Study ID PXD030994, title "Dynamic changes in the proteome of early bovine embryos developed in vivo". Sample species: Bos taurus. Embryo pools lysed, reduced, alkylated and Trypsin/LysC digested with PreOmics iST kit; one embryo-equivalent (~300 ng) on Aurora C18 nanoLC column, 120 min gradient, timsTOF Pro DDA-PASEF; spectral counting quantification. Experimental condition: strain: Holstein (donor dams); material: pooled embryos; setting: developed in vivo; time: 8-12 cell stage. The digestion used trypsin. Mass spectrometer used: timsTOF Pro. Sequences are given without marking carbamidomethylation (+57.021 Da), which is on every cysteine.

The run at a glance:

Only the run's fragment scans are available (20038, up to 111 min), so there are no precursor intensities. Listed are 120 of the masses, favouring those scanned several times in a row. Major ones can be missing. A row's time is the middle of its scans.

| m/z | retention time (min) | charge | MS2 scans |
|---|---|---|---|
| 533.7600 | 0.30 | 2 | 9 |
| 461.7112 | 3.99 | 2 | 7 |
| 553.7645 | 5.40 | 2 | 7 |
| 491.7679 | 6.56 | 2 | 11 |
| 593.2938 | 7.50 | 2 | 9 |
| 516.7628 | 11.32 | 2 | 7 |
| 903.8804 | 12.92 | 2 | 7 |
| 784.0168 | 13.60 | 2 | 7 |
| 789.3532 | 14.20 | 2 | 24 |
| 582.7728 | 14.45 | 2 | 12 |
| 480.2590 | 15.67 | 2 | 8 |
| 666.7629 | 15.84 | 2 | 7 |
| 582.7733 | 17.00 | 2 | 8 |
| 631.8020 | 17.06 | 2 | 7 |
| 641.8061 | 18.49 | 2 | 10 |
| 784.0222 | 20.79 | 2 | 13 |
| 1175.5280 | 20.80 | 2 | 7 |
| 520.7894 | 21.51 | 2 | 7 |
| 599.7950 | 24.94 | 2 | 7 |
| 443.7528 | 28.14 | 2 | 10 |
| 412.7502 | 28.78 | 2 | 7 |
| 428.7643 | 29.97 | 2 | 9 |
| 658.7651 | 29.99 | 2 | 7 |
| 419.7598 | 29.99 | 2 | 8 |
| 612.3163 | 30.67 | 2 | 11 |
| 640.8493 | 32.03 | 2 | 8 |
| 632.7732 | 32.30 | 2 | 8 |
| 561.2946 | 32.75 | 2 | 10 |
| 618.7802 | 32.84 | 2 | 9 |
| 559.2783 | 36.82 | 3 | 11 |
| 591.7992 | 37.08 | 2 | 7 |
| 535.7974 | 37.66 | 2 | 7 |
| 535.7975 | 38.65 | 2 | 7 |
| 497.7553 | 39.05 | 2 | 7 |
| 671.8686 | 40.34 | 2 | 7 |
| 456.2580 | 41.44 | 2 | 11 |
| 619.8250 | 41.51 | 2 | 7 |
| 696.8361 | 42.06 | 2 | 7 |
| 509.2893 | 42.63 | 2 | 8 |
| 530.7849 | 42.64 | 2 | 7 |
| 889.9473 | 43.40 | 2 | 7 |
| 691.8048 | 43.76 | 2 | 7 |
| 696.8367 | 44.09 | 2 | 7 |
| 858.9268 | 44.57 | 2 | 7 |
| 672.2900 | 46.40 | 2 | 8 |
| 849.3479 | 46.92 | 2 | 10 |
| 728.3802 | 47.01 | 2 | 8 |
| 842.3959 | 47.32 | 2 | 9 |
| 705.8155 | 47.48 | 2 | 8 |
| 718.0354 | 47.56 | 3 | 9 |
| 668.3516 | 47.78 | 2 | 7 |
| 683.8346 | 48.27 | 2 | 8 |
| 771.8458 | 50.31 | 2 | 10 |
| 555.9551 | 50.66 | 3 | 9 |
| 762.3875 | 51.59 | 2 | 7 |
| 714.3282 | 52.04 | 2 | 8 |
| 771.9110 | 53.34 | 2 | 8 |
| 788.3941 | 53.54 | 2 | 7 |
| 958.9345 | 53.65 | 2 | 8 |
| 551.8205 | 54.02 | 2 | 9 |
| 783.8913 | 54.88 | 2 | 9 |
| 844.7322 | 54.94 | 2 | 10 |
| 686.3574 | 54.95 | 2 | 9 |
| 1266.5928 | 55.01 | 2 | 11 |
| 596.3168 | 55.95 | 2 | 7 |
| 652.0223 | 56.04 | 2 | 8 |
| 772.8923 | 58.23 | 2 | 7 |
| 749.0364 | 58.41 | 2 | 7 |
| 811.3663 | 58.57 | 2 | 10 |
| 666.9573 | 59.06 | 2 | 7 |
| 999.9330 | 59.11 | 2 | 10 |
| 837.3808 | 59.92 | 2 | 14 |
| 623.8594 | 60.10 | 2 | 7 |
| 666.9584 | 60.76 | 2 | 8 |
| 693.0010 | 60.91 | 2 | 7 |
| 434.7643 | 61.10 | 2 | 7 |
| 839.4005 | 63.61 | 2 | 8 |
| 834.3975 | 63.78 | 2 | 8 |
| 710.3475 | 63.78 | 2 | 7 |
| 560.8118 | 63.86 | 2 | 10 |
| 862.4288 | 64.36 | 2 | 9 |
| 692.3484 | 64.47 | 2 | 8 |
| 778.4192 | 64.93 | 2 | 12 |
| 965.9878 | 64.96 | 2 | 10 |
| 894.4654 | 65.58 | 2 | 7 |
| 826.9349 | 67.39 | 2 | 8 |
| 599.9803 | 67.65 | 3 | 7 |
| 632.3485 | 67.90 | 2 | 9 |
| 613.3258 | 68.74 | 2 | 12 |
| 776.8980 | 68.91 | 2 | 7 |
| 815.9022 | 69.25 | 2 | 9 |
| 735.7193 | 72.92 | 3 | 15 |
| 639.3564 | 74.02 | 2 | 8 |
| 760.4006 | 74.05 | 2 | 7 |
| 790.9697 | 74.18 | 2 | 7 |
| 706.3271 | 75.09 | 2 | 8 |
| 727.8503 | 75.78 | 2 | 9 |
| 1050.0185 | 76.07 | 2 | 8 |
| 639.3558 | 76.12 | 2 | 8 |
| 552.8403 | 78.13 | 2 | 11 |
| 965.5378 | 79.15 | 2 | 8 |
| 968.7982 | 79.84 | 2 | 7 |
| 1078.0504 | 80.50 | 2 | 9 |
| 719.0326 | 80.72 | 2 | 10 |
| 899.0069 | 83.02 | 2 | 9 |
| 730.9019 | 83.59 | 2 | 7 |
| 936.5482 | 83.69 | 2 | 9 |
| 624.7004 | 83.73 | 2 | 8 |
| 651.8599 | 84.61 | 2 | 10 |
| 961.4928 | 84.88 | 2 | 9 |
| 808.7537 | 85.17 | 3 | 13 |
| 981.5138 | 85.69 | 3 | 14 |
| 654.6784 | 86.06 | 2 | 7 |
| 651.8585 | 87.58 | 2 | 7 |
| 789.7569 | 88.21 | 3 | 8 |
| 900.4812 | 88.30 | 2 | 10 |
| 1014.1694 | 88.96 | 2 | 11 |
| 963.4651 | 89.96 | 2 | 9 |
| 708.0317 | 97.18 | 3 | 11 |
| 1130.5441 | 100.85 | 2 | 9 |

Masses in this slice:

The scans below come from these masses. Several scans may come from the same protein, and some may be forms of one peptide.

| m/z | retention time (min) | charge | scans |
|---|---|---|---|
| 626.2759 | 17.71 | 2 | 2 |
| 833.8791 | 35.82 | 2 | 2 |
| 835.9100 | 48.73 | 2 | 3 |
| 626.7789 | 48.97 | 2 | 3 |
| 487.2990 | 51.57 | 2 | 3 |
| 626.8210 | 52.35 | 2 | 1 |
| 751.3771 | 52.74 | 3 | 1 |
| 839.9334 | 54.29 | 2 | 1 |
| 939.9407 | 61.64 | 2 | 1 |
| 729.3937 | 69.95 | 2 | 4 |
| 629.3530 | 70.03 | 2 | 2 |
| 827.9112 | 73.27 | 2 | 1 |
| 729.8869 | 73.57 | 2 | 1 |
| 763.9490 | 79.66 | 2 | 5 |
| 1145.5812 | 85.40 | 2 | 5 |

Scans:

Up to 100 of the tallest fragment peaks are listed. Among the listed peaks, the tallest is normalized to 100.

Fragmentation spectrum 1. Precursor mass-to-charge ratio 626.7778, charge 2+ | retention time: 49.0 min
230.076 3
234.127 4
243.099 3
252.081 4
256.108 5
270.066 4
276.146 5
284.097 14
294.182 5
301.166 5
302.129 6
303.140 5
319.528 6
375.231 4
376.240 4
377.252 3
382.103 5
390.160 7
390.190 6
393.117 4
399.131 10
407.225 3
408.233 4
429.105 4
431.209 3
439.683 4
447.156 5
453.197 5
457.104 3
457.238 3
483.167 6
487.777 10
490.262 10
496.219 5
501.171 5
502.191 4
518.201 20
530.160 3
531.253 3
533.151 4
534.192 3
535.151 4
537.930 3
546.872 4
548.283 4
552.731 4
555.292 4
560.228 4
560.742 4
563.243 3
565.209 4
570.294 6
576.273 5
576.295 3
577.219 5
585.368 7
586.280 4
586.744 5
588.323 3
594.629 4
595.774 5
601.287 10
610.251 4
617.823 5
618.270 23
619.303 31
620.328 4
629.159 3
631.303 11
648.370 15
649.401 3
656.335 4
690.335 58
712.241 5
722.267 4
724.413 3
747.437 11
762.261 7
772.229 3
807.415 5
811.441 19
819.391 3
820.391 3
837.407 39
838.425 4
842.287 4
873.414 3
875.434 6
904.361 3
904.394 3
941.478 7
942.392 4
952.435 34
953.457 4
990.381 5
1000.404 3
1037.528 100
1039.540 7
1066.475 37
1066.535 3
Fragment assignments: 690.335 y6; 837.407 y7; 1066.475 y9; 952.435 y8; 619.303 y5; 618.270 parent-NH3^2; 399.131 b3-NH3; 601.287 y5-H2O; 490.262 y4; 375.231 y3; 820.391 y7-NH3; 819.391 y7-H2O
Proposed peptide: WNDFAEDSLR
Confidence: 0.99
Lower-ranked matches: n/a
Protein: Dynamin-like GTPase OPA1, mitochondrial (OPA1, A0A3Q1LJL3)

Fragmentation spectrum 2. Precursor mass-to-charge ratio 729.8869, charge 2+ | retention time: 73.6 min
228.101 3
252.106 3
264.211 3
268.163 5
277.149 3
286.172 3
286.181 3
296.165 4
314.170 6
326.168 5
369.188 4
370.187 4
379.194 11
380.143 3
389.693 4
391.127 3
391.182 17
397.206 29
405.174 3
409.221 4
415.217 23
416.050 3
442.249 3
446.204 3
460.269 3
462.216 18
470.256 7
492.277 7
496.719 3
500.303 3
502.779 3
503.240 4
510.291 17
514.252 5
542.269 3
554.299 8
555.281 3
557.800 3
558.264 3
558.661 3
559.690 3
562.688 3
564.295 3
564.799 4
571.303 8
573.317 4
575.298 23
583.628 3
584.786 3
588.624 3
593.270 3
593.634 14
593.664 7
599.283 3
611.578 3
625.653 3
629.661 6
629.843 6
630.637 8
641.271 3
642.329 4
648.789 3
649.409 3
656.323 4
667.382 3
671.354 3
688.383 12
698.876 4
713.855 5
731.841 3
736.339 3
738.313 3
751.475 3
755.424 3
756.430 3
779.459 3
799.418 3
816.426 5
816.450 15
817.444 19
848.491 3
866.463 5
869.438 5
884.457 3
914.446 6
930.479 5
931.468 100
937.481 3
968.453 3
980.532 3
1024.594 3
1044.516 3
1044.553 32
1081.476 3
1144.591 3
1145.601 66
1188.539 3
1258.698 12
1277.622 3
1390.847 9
Fragment assignments: 931.468 y8; 1145.601 y10; 1044.553 y9; 397.206 b4-H2O; 415.217 b4; 575.298 y5; 462.216 y4; 391.182 y3; 510.291 b5-H2O; 816.450 y7; 688.383 y6; 1258.698 y11; 470.256 internal IN(deam)QL; 629.843 y11^2; 314.170 b3; 914.446 y8-NH3; 866.463 b8-H2O; 564.799 y10-NH3^2; 296.165 b3-H2O; 799.418 y7-NH3; 564.295 y10-H2O^2; 980.532 b9-NH3; 671.354 y6-NH3; 884.457 b8; 286.172 a3
Proposed peptide: EAITIN(deam)QLLADEK
Confidence: 0.95
Lower-ranked matches: EAITINQ(deam)LLADEK, 0.05
The fragments leave the site open.
Protein: Protein-arginine deiminase (PADI6, A0AAA9TGP5)

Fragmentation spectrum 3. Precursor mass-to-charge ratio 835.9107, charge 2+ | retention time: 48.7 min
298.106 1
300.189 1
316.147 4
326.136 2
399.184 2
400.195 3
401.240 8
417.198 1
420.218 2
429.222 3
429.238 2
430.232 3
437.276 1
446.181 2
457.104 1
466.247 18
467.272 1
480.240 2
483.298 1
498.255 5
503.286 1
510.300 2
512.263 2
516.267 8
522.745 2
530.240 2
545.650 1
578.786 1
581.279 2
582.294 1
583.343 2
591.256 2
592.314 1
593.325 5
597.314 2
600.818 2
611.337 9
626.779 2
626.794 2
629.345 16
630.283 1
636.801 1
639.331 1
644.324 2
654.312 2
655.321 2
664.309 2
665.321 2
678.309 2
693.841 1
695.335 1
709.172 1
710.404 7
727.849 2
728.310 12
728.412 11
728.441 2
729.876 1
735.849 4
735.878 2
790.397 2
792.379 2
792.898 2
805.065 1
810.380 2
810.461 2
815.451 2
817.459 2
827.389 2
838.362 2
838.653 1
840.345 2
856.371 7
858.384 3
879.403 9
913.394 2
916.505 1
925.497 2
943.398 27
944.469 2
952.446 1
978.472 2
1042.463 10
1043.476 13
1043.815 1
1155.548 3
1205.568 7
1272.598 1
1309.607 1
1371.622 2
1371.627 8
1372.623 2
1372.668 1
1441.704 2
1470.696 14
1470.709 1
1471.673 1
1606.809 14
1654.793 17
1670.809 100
Fragment assignments: 1670.809 parent; 943.398 y8; 466.247 y4; 629.345 b6; 1470.696 y13; 728.310 y6; 728.412 b7; 1042.463 y9; 879.403 y8-CH4SO; 611.337 b6-H2O; 516.267 b5; 1371.627 y12; 401.240 b4; 856.371 y7; 710.404 b7-H2O; 1205.568 b11; 498.255 b5-H2O; 735.849 y13^2; 316.147 internal VTD; 1155.548 y10; 664.309 y6-CH4SO; 815.451 b8; 1372.623 y12 isotope; 792.379 y14^2; 581.279 y5; 626.794 y11-H2O^2; 925.497 b9-H2O; 827.389 parent-NH3^2; 978.472 y9-CH4SO; 838.362 y7-H2O; 300.189 b3
Proposed peptide: SIVTDLVSQM(ox)DPHGR
Confidence: 0.99
Lower-ranked matches: n/a
Protein: Dynamin-like GTPase OPA1, mitochondrial (OPA1, A0A3Q1LJL3)

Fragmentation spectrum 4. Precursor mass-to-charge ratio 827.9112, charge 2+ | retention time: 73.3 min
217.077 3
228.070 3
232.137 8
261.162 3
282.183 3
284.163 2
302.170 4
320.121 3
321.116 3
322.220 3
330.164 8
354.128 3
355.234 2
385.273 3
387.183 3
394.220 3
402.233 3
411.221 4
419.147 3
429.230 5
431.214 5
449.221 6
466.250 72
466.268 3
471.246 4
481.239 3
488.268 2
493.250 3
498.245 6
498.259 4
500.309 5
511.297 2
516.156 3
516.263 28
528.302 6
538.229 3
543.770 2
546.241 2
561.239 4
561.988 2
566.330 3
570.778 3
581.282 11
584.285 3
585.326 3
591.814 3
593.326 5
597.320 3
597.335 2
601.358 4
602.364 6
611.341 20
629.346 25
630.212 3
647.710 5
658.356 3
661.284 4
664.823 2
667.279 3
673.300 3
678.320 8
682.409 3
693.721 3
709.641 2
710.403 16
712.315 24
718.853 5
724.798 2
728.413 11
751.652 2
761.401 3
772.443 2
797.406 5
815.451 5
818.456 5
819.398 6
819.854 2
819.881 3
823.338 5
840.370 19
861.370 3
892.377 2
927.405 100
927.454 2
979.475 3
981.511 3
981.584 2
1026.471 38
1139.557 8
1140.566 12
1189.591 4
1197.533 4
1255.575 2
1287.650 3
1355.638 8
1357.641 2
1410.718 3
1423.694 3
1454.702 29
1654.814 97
Compared with scan 3, the neutral mass is about 16.00 Da lighter. The peaks in common include that scan's b5, b6, b7, b8, y4 and y5. Moved by the same mass: that scan's y6 to 712.315, y7 to 840.370, y8 to 927.405, y9 to 1026.471, y10 to 1139.557.
Fragment assignments: 927.405 y8; 1654.814 parent; 466.250 y4; 1026.471 y9; 1454.702 y13; 516.263 b5; 629.346 b6; 712.315 y6; 611.341 b6-H2O; 840.370 y7; 710.403 b7-H2O; 581.282 y5; 728.413 b7; 1139.557 y10; 232.137 y2; 678.320 y12^2; 1355.638 y12; 330.164 internal TDL; 819.398 parent-NH3^2; 449.221 y4-NH3; 823.338 y7-NH3; 815.451 b8; 429.230 internal IVTD; 718.853 y13-H2O^2; 498.259 b5-H2O; 1423.694 b13; 282.183 b3-H2O; 488.268 a5
Proposed peptide: SIVTDLVSQMDPHGR
Confidence: 0.99
Lower-ranked matches: n/a
Protein: Dynamin-like GTPase OPA1, mitochondrial (OPA1, A0A3Q1LJL3)

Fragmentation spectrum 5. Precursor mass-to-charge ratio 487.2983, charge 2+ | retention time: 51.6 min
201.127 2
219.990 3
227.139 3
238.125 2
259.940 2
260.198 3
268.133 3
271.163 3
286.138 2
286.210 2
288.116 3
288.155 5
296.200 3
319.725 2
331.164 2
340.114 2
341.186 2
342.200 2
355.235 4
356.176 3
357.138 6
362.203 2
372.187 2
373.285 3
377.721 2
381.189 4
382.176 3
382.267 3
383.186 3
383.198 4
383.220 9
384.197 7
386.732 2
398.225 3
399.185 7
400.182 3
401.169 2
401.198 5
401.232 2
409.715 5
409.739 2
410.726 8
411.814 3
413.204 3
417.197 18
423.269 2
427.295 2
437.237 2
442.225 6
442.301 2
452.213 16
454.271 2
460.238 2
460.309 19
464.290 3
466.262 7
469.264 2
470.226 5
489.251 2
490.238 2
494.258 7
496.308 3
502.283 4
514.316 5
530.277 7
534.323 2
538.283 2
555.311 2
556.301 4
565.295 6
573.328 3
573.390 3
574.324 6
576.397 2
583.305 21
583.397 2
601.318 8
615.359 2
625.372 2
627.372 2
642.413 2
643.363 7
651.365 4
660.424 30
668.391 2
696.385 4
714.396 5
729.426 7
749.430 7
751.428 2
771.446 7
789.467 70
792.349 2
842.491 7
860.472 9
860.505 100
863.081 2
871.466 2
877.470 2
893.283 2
Fragment assignments: 860.505 y8; 789.467 y7; 660.424 y6; 583.305 b6-H2O; 460.309 y4; 417.197 internal ESLS; 601.318 b6; 771.446 y7-H2O; 842.491 y8-H2O; 401.198 b4; 714.396 b7; 288.155 internal SLS; 383.198 b4-H2O; 696.385 b7-H2O; 288.116 internal AES; 260.198 y2; 573.390 y5; 373.285 y3; 386.732 y7-NH3^2; 642.413 y6-H2O; 442.301 y4-H2O
Proposed peptide: IAESLSLLK
Confidence: 0.99
Lower-ranked matches: n/a
Protein: Dynamin-like GTPase OPA1, mitochondrial (OPA1, A0A3Q1LJL3)

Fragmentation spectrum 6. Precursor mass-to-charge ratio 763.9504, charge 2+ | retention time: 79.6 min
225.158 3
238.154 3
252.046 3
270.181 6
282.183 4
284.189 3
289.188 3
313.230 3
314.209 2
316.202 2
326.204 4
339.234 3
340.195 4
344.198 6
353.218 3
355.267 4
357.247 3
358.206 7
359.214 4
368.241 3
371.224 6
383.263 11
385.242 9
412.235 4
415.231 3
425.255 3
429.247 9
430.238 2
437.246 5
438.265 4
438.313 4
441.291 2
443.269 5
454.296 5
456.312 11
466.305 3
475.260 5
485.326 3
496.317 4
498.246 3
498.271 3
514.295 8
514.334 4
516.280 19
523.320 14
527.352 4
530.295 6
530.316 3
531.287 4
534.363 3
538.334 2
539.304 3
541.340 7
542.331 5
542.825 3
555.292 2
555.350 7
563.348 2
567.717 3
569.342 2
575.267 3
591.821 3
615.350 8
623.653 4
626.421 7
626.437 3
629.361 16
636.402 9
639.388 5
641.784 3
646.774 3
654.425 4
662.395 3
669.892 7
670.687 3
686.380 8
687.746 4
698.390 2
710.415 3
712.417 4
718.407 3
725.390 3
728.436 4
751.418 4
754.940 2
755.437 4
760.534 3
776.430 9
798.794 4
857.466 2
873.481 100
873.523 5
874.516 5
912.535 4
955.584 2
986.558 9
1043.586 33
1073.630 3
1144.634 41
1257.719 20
Fragment assignments: 873.481 y8; 1144.634 y11; 1043.586 y10; 1257.719 y12; 516.280 internal PFVTA; 629.361 y6; 523.320 b6-H2O; 383.263 b4; 636.402 b7-H2O; 986.558 y9; 385.242 internal AVLT; 429.247 y4; 776.430 y7; 358.206 y3; 669.892 y13-H2O^2; 541.340 b6; 626.421 a7; 270.181 b3; 344.198 internal PFV; 530.295 y5; 437.246 y8^2; 755.437 parent-NH3^2; 654.425 b7; 340.195 y3-H2O; 466.305 b5-H2O; 415.231 internal GLPF; 314.209 internal VLT; 754.940 parent-H2O^2
Proposed peptide: VAVLTGLPFVTAPNK
Confidence: 0.99
Lower-ranked matches: n/a
Protein: Fumarate hydratase, mitochondrial (FH, Q148D3)

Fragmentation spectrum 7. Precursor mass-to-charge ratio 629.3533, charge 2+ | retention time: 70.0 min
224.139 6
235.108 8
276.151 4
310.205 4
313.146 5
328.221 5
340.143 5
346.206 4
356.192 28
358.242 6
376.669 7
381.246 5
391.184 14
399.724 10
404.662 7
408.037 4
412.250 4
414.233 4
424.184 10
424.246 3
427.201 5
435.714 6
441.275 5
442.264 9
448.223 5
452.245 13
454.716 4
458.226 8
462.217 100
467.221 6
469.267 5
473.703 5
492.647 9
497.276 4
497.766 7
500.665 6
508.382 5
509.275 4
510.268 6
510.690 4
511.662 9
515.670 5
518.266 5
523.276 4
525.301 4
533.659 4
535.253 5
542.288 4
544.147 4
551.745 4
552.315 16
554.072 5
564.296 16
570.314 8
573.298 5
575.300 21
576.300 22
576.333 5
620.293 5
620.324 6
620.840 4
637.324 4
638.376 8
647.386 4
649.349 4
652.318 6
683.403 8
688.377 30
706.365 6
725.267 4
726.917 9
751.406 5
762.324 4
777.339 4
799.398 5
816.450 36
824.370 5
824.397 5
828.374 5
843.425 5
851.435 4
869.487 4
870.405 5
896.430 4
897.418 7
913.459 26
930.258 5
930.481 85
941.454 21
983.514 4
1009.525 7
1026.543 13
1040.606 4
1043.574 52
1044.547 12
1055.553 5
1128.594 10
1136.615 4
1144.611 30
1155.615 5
Against scan 2, this peptide measures about 201.07 Da lighter. The peaks in common include that scan's y3, y4, y5, y6 and y7. Moved by the same mass: that scan's b8 to 683.403 (b6 here).
Fragment assignments: 462.217 y4; 930.481 y8; 1043.574 y9; 816.450 y7; 688.377 y6; 1144.611 y10; 356.192 internal INQ; 913.459 y8-NH3; 575.300 y5; 564.296 y10-NH3^2; 552.315 b5-H2O; 391.184 y3; 1026.543 y9-NH3; 399.724 y7-H2O^2; 442.264 b4; 683.403 b6; 570.314 b5; 328.221 b3; 310.205 b3-H2O; 620.840 parent-NH3^2; 276.151 y2; 424.246 b4-H2O
Proposed peptide: ITINQLLADEK
Confidence: 0.99
Lower-ranked matches: n/a
Protein: Protein-arginine deiminase (PADI6, A0AAA9TGP5)

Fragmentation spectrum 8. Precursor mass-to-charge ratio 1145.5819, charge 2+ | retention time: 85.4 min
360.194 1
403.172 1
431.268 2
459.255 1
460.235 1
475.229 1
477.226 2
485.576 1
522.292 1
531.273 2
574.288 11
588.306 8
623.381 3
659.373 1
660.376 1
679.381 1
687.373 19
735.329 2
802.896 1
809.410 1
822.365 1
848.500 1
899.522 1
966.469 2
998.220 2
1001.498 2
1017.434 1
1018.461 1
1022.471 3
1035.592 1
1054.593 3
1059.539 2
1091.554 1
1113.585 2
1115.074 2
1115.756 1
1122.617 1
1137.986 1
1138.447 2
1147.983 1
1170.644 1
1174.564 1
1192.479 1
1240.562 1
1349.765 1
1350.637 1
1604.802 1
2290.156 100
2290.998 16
Fragment assignments: 2290.156 parent; 687.373 b6; 574.288 b5; 1022.471 y10; 531.273 y5; 431.268 a4; 1113.585 parent-CH4SO^2; 735.329 y7; 460.235 y4; 459.255 b4; 360.194 b3; 1035.592 b10-H2O; 659.373 a6; 1350.637 y13; 822.365 y8; 1349.765 b13-H2O
Proposed peptide: M(ox)VLVDLPGVINTVTSGM(ox)APDTK
Confidence: 0.90
Lower-ranked matches: n/a
Protein: Dynamin-like GTPase OPA1, mitochondrial (OPA1, A0A3Q1LJL3)

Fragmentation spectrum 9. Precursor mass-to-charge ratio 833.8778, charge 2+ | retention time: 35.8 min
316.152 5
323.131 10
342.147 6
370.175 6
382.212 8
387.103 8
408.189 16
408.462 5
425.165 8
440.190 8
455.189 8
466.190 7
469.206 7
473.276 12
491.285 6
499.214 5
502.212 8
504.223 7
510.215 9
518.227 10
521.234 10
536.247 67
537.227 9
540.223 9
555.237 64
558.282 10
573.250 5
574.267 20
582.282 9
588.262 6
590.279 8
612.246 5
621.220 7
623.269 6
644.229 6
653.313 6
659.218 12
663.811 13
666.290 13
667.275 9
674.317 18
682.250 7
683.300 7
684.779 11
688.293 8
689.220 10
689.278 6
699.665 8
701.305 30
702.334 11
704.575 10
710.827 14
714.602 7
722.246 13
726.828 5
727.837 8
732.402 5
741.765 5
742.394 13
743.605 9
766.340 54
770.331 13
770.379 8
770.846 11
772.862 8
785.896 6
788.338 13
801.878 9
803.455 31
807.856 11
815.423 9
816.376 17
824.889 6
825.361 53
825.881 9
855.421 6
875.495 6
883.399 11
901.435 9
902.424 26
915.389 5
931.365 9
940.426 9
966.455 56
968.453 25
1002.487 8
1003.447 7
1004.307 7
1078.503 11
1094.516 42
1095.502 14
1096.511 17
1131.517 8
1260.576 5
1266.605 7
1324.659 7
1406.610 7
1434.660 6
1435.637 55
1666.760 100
Fragment assignments: 1666.760 parent; 536.247 y4; 555.237 b6-H2O; 966.455 y8; 1435.637 y13-NH3; 766.340 y6; 825.361 parent-NH3^2; 1094.516 y9; 701.305 b7; 574.267 y10-H2O^2; 408.189 y3; 770.331 b8-H2O; 788.338 b8; 883.399 b9-H2O; 901.435 b9; 815.423 y7-CH4SO; 801.878 parent-CH4SO^2; 1131.517 b11; 502.212 b5; 1002.487 b10; 1266.605 y11; 1406.610 b13; 683.300 b7-H2O; 653.313 y12-H2O^2; 824.889 parent-H2O^2; 1434.660 y13-H2O; 726.828 y13^2; 573.250 b6; 316.152 a3
Proposed peptide: DVEGTAQSLTEQM(ox)NK
Confidence: 0.99
Lower-ranked matches: n/a
Protein: Sequestosome 1 (SQSTM1, A0A3Q1LVE4)

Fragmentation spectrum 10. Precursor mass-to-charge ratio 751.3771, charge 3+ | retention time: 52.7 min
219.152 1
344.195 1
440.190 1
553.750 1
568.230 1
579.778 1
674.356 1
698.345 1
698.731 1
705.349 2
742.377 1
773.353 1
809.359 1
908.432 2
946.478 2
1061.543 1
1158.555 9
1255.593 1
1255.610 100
Fragment assignments: none made
Proposed peptide: none found

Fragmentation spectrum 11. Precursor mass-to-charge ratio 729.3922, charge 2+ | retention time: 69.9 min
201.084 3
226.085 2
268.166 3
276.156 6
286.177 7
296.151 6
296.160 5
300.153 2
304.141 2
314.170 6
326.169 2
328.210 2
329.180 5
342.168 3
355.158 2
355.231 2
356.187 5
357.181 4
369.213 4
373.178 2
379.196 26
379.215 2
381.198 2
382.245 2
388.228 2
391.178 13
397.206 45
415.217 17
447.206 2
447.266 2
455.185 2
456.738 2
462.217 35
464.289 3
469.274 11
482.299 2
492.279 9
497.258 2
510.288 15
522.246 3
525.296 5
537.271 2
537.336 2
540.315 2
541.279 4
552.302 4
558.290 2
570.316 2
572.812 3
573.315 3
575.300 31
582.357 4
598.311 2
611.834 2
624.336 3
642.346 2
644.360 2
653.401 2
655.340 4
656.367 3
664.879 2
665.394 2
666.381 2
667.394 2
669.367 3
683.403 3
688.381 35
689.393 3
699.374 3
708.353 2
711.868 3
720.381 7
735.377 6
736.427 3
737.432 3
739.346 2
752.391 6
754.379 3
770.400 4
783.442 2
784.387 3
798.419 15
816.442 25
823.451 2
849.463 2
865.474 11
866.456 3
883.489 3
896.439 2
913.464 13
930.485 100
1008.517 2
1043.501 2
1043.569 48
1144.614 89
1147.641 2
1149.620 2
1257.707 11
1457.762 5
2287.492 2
Against scan 2, this peptide measures about 0.99 Da lighter. Recurring here: scan 2's b3, b4, y3, y4, y5, y6 and y7. Moved by the same mass: that scan's y8 to 930.485, y9 to 1043.569, y10 to 1144.614, y11 to 1257.707.
Fragment assignments: 930.485 y8; 1144.614 y10; 1043.569 y9; 397.206 b4-H2O; 688.381 y6; 462.217 y4; 575.300 y5; 816.442 y7; 415.217 b4; 510.288 b5-H2O; 913.464 y8-NH3; 391.178 y3; 1257.707 y11; 469.274 internal INQL; 865.474 b8-H2O; 720.381 parent-H2O^2; 286.177 a3; 314.170 b3; 276.156 y2; 752.391 b7-H2O; 296.160 b3-H2O; 329.180 internal TIN; 770.400 b7; 866.456 b8-NH3; 573.315 y10^2 isotope; 656.367 y12-NH3^2; 883.489 b8; 201.084 b2; 572.812 y10^2; 624.336 b6-H2O; 642.346 b6; 355.231 internal QLL; 456.738 y8-H2O^2; 664.879 y12^2; 300.153 internal LAD
Proposed peptide: EAITINQLLADEK
Confidence: 0.99
Lower-ranked matches: n/a
Protein: Protein-arginine deiminase (PADI6, A0AAA9TGP5)

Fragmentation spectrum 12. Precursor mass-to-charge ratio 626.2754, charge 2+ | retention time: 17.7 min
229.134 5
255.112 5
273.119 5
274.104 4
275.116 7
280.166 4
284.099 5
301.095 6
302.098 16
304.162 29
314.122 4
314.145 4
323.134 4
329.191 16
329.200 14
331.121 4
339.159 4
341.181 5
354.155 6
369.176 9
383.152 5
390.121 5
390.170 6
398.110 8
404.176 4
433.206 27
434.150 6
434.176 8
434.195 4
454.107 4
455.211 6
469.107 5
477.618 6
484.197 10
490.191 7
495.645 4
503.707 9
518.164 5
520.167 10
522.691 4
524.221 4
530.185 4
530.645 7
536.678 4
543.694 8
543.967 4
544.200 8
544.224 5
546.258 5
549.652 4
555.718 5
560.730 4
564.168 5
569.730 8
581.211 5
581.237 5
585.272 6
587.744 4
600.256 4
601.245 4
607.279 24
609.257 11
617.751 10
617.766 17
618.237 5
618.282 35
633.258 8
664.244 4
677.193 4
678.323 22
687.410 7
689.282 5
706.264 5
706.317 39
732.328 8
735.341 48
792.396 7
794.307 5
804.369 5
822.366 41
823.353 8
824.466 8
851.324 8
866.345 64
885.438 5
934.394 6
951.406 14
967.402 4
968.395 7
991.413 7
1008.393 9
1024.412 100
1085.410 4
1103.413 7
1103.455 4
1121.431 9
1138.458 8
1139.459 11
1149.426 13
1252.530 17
Fragment assignments: 1024.412 y8; 866.345 y6; 706.317 y5; 304.162 y2; 433.206 y3; 617.766 parent-NH3^2; 484.197 y7^2; 1121.431 y9-NH3; 369.176 b4-NH3; 503.707 y8-H2O^2; 569.730 y9^2; 1138.458 y9; 434.150 internal CCL; 689.282 y5-NH3; 273.119 internal NGT; 706.264 b6; 967.402 y7; 560.730 y9-H2O^2
Proposed peptide: INGTCCLEER
Confidence: 0.99
Lower-ranked matches: n/a
Protein: Protein-arginine deiminase (PADI6, A0AAA9TGP5)
Another precursor seems to contribute: DGEESGAYDGPR (2+), giving 302.098 b3; 329.191 y3; 607.279 y5; 678.323 y6; 735.341 y7; 822.366 y8

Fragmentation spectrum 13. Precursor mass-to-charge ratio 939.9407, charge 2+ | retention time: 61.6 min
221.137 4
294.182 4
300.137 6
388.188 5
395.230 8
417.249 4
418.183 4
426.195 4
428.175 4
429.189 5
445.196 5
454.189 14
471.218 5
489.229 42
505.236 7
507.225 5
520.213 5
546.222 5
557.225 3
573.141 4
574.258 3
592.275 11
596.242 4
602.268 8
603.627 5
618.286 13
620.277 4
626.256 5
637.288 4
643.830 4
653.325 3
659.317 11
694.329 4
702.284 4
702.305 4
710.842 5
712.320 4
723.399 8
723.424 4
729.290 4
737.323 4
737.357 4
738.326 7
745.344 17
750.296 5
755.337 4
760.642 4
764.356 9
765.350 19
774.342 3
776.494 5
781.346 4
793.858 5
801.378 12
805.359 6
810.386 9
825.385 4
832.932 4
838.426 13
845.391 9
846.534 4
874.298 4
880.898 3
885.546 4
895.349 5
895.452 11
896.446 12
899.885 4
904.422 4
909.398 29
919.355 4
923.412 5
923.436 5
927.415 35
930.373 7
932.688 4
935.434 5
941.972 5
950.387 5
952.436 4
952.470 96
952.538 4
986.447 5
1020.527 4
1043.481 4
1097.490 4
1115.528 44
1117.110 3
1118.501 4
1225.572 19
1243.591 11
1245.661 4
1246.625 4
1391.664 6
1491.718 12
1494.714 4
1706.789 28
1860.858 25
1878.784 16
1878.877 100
Fragment assignments: 1878.877 parent; 952.470 y9; 1115.528 y10; 489.229 b5; 927.415 b8; 909.398 b8-H2O; 1706.789 y15; 1225.572 y11-H2O; 618.286 b6-H2O; 838.426 y7; 801.378 y14-H2O^2; 1491.718 y13; 895.452 y8; 1243.591 y11; 810.386 y14^2; 764.356 b7; 845.391 y15-NH3^2; 395.230 y3; 723.399 y6; 505.236 internal QTFQ; 935.434 y9-NH3; 388.188 b4; 471.218 b5-H2O; 904.422 y16^2; 737.357 y13-H2O^2; 294.182 y2
Proposed peptide: ATSQTFQYGGDLTNTFK
Confidence: 0.99
Lower-ranked matches: n/a
Protein: Integrin alpha-2 (ITGA2, P53710)

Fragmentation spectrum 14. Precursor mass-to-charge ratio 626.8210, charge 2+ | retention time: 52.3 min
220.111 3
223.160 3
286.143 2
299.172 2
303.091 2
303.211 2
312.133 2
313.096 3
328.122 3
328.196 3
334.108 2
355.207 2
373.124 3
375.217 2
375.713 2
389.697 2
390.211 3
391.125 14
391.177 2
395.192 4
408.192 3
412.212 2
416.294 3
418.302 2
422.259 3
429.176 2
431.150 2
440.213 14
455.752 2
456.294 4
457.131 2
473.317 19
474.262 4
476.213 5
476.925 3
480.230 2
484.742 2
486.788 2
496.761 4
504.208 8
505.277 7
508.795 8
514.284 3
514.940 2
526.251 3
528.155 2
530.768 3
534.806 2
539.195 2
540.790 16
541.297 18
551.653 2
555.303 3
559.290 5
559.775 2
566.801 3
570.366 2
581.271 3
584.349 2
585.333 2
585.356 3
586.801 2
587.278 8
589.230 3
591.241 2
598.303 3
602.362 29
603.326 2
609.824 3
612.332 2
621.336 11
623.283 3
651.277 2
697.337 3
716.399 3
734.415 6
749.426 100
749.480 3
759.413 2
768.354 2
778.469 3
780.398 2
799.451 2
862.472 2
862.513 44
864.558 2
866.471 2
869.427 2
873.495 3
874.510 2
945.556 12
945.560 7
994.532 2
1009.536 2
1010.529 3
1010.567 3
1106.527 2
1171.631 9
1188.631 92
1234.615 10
Fragment assignments: 749.426 y6; 862.513 y7; 602.362 y5; 473.317 y4; 541.297 y9^2 isotope; 540.790 y9^2; 440.213 b5-CH4SO; 391.125 b4; 587.278 b6-CH4SO; 508.795 y9-CH4SO^2; 504.208 b5; 505.277 y8^2; 476.213 a5; 456.294 y4-NH3; 496.761 y8-NH3^2; 373.124 b4-H2O; 623.283 a6; 408.192 internal M(ox)LF; 598.303 y10^2; 416.294 y3; 585.333 y5-NH3; 651.277 b6; 1009.536 y8; 1106.527 b10; 584.349 y5-H2O; 375.217 y6^2; 303.211 y2
Proposed peptide: GDAM(ox)LFEGLRK
Confidence: 0.99
Lower-ranked matches: n/a
Protein: Protein-arginine deiminase (PADI6, A0AAA9TGP5)

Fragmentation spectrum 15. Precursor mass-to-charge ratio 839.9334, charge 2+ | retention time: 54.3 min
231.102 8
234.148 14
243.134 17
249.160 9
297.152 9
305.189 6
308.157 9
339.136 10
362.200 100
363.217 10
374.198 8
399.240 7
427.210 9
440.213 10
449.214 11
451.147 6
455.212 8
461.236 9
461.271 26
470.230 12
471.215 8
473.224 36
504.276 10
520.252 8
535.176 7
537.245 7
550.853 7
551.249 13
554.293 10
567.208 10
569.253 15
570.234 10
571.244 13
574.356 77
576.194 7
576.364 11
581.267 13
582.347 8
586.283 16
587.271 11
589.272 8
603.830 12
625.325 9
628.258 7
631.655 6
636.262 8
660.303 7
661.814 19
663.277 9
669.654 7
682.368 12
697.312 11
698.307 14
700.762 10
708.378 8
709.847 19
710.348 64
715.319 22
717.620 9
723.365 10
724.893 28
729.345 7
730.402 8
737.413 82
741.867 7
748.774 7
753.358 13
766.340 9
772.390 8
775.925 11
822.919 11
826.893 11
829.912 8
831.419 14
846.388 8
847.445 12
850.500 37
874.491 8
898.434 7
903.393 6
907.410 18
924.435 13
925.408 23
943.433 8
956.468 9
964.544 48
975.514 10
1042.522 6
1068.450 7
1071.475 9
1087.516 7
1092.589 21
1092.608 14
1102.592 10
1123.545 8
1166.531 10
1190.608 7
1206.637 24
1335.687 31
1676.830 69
Fragment assignments: 362.200 y4; 737.413 y7; 574.356 y6; 964.544 y9; 850.500 y8; 473.224 b4; 1335.687 y12; 724.893 y13^2; 461.271 y5; 1206.637 y11; 925.408 b8-NH3; 715.319 b6; 243.134 internal LE; 569.253 b5-H2O; 234.148 y2; 698.307 b6-NH3; 831.419 parent-NH3^2; 1092.608 y10; 924.435 b8-H2O; 603.830 y11^2; 587.271 b5; 697.312 b6-H2O; 570.234 b5-NH3; 231.102 b2; 455.212 b4-H2O; 1087.516 b9-H2O
Proposed peptide: ETLENQNLYLVGASK
Confidence: 0.99
Lower-ranked matches: n/a
Protein: Anoctamin (ANO10, A0AAA9SX05)

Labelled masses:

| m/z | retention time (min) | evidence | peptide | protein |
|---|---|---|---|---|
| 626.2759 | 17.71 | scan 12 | INGTCCLEER | PADI6 |
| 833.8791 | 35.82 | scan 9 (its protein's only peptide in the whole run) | DVEGTAQSLTEQM(ox)NK | SQSTM1 (rests on one peptide) |
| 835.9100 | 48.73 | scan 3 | SIVTDLVSQM(ox)DPHGR | OPA1 |
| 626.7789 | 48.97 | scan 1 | WNDFAEDSLR | OPA1 |
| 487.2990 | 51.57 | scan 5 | IAESLSLLK | OPA1 |
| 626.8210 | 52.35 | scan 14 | GDAM(ox)LFEGLRK | PADI6 |
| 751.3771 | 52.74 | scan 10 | unlabelled | - |
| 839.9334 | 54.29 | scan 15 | ETLENQNLYLVGASK | ANO10 |
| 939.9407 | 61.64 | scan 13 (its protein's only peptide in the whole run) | ATSQTFQYGGDLTNTFK | ITGA2 (rests on one peptide) |
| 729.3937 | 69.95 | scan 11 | EAITINQLLADEK | PADI6 |
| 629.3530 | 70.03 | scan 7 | ITINQLLADEK | PADI6 |
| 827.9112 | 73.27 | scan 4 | SIVTDLVSQMDPHGR | OPA1 |
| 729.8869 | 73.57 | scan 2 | EAITIN(deam)QLLADEK (site uncertain) | PADI6 |
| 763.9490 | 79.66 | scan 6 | VAVLTGLPFVTAPNK | Fumarate hydratase, mitochondrial (Q148D3) |
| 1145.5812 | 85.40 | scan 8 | M(ox)VLVDLPGVINTVTSGM(ox)APDTK | OPA1 |

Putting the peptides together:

- Scans 1, 3, 4, 5 and 8: 4 peptides of Dynamin-like GTPase OPA1, mitochondrial (OPA1, A0A3Q1LJL3). These scans cover residues 172-180, 465-486, 517-531 and 785-794 of its 1031 residues.
- Scans 2, 7, 11, 12 and 14: 4 peptides of Protein-arginine deiminase (PADI6, A0AAA9TGP5). These scans cover residues 517-527, 536-548 and 631-640 of its 688 residues.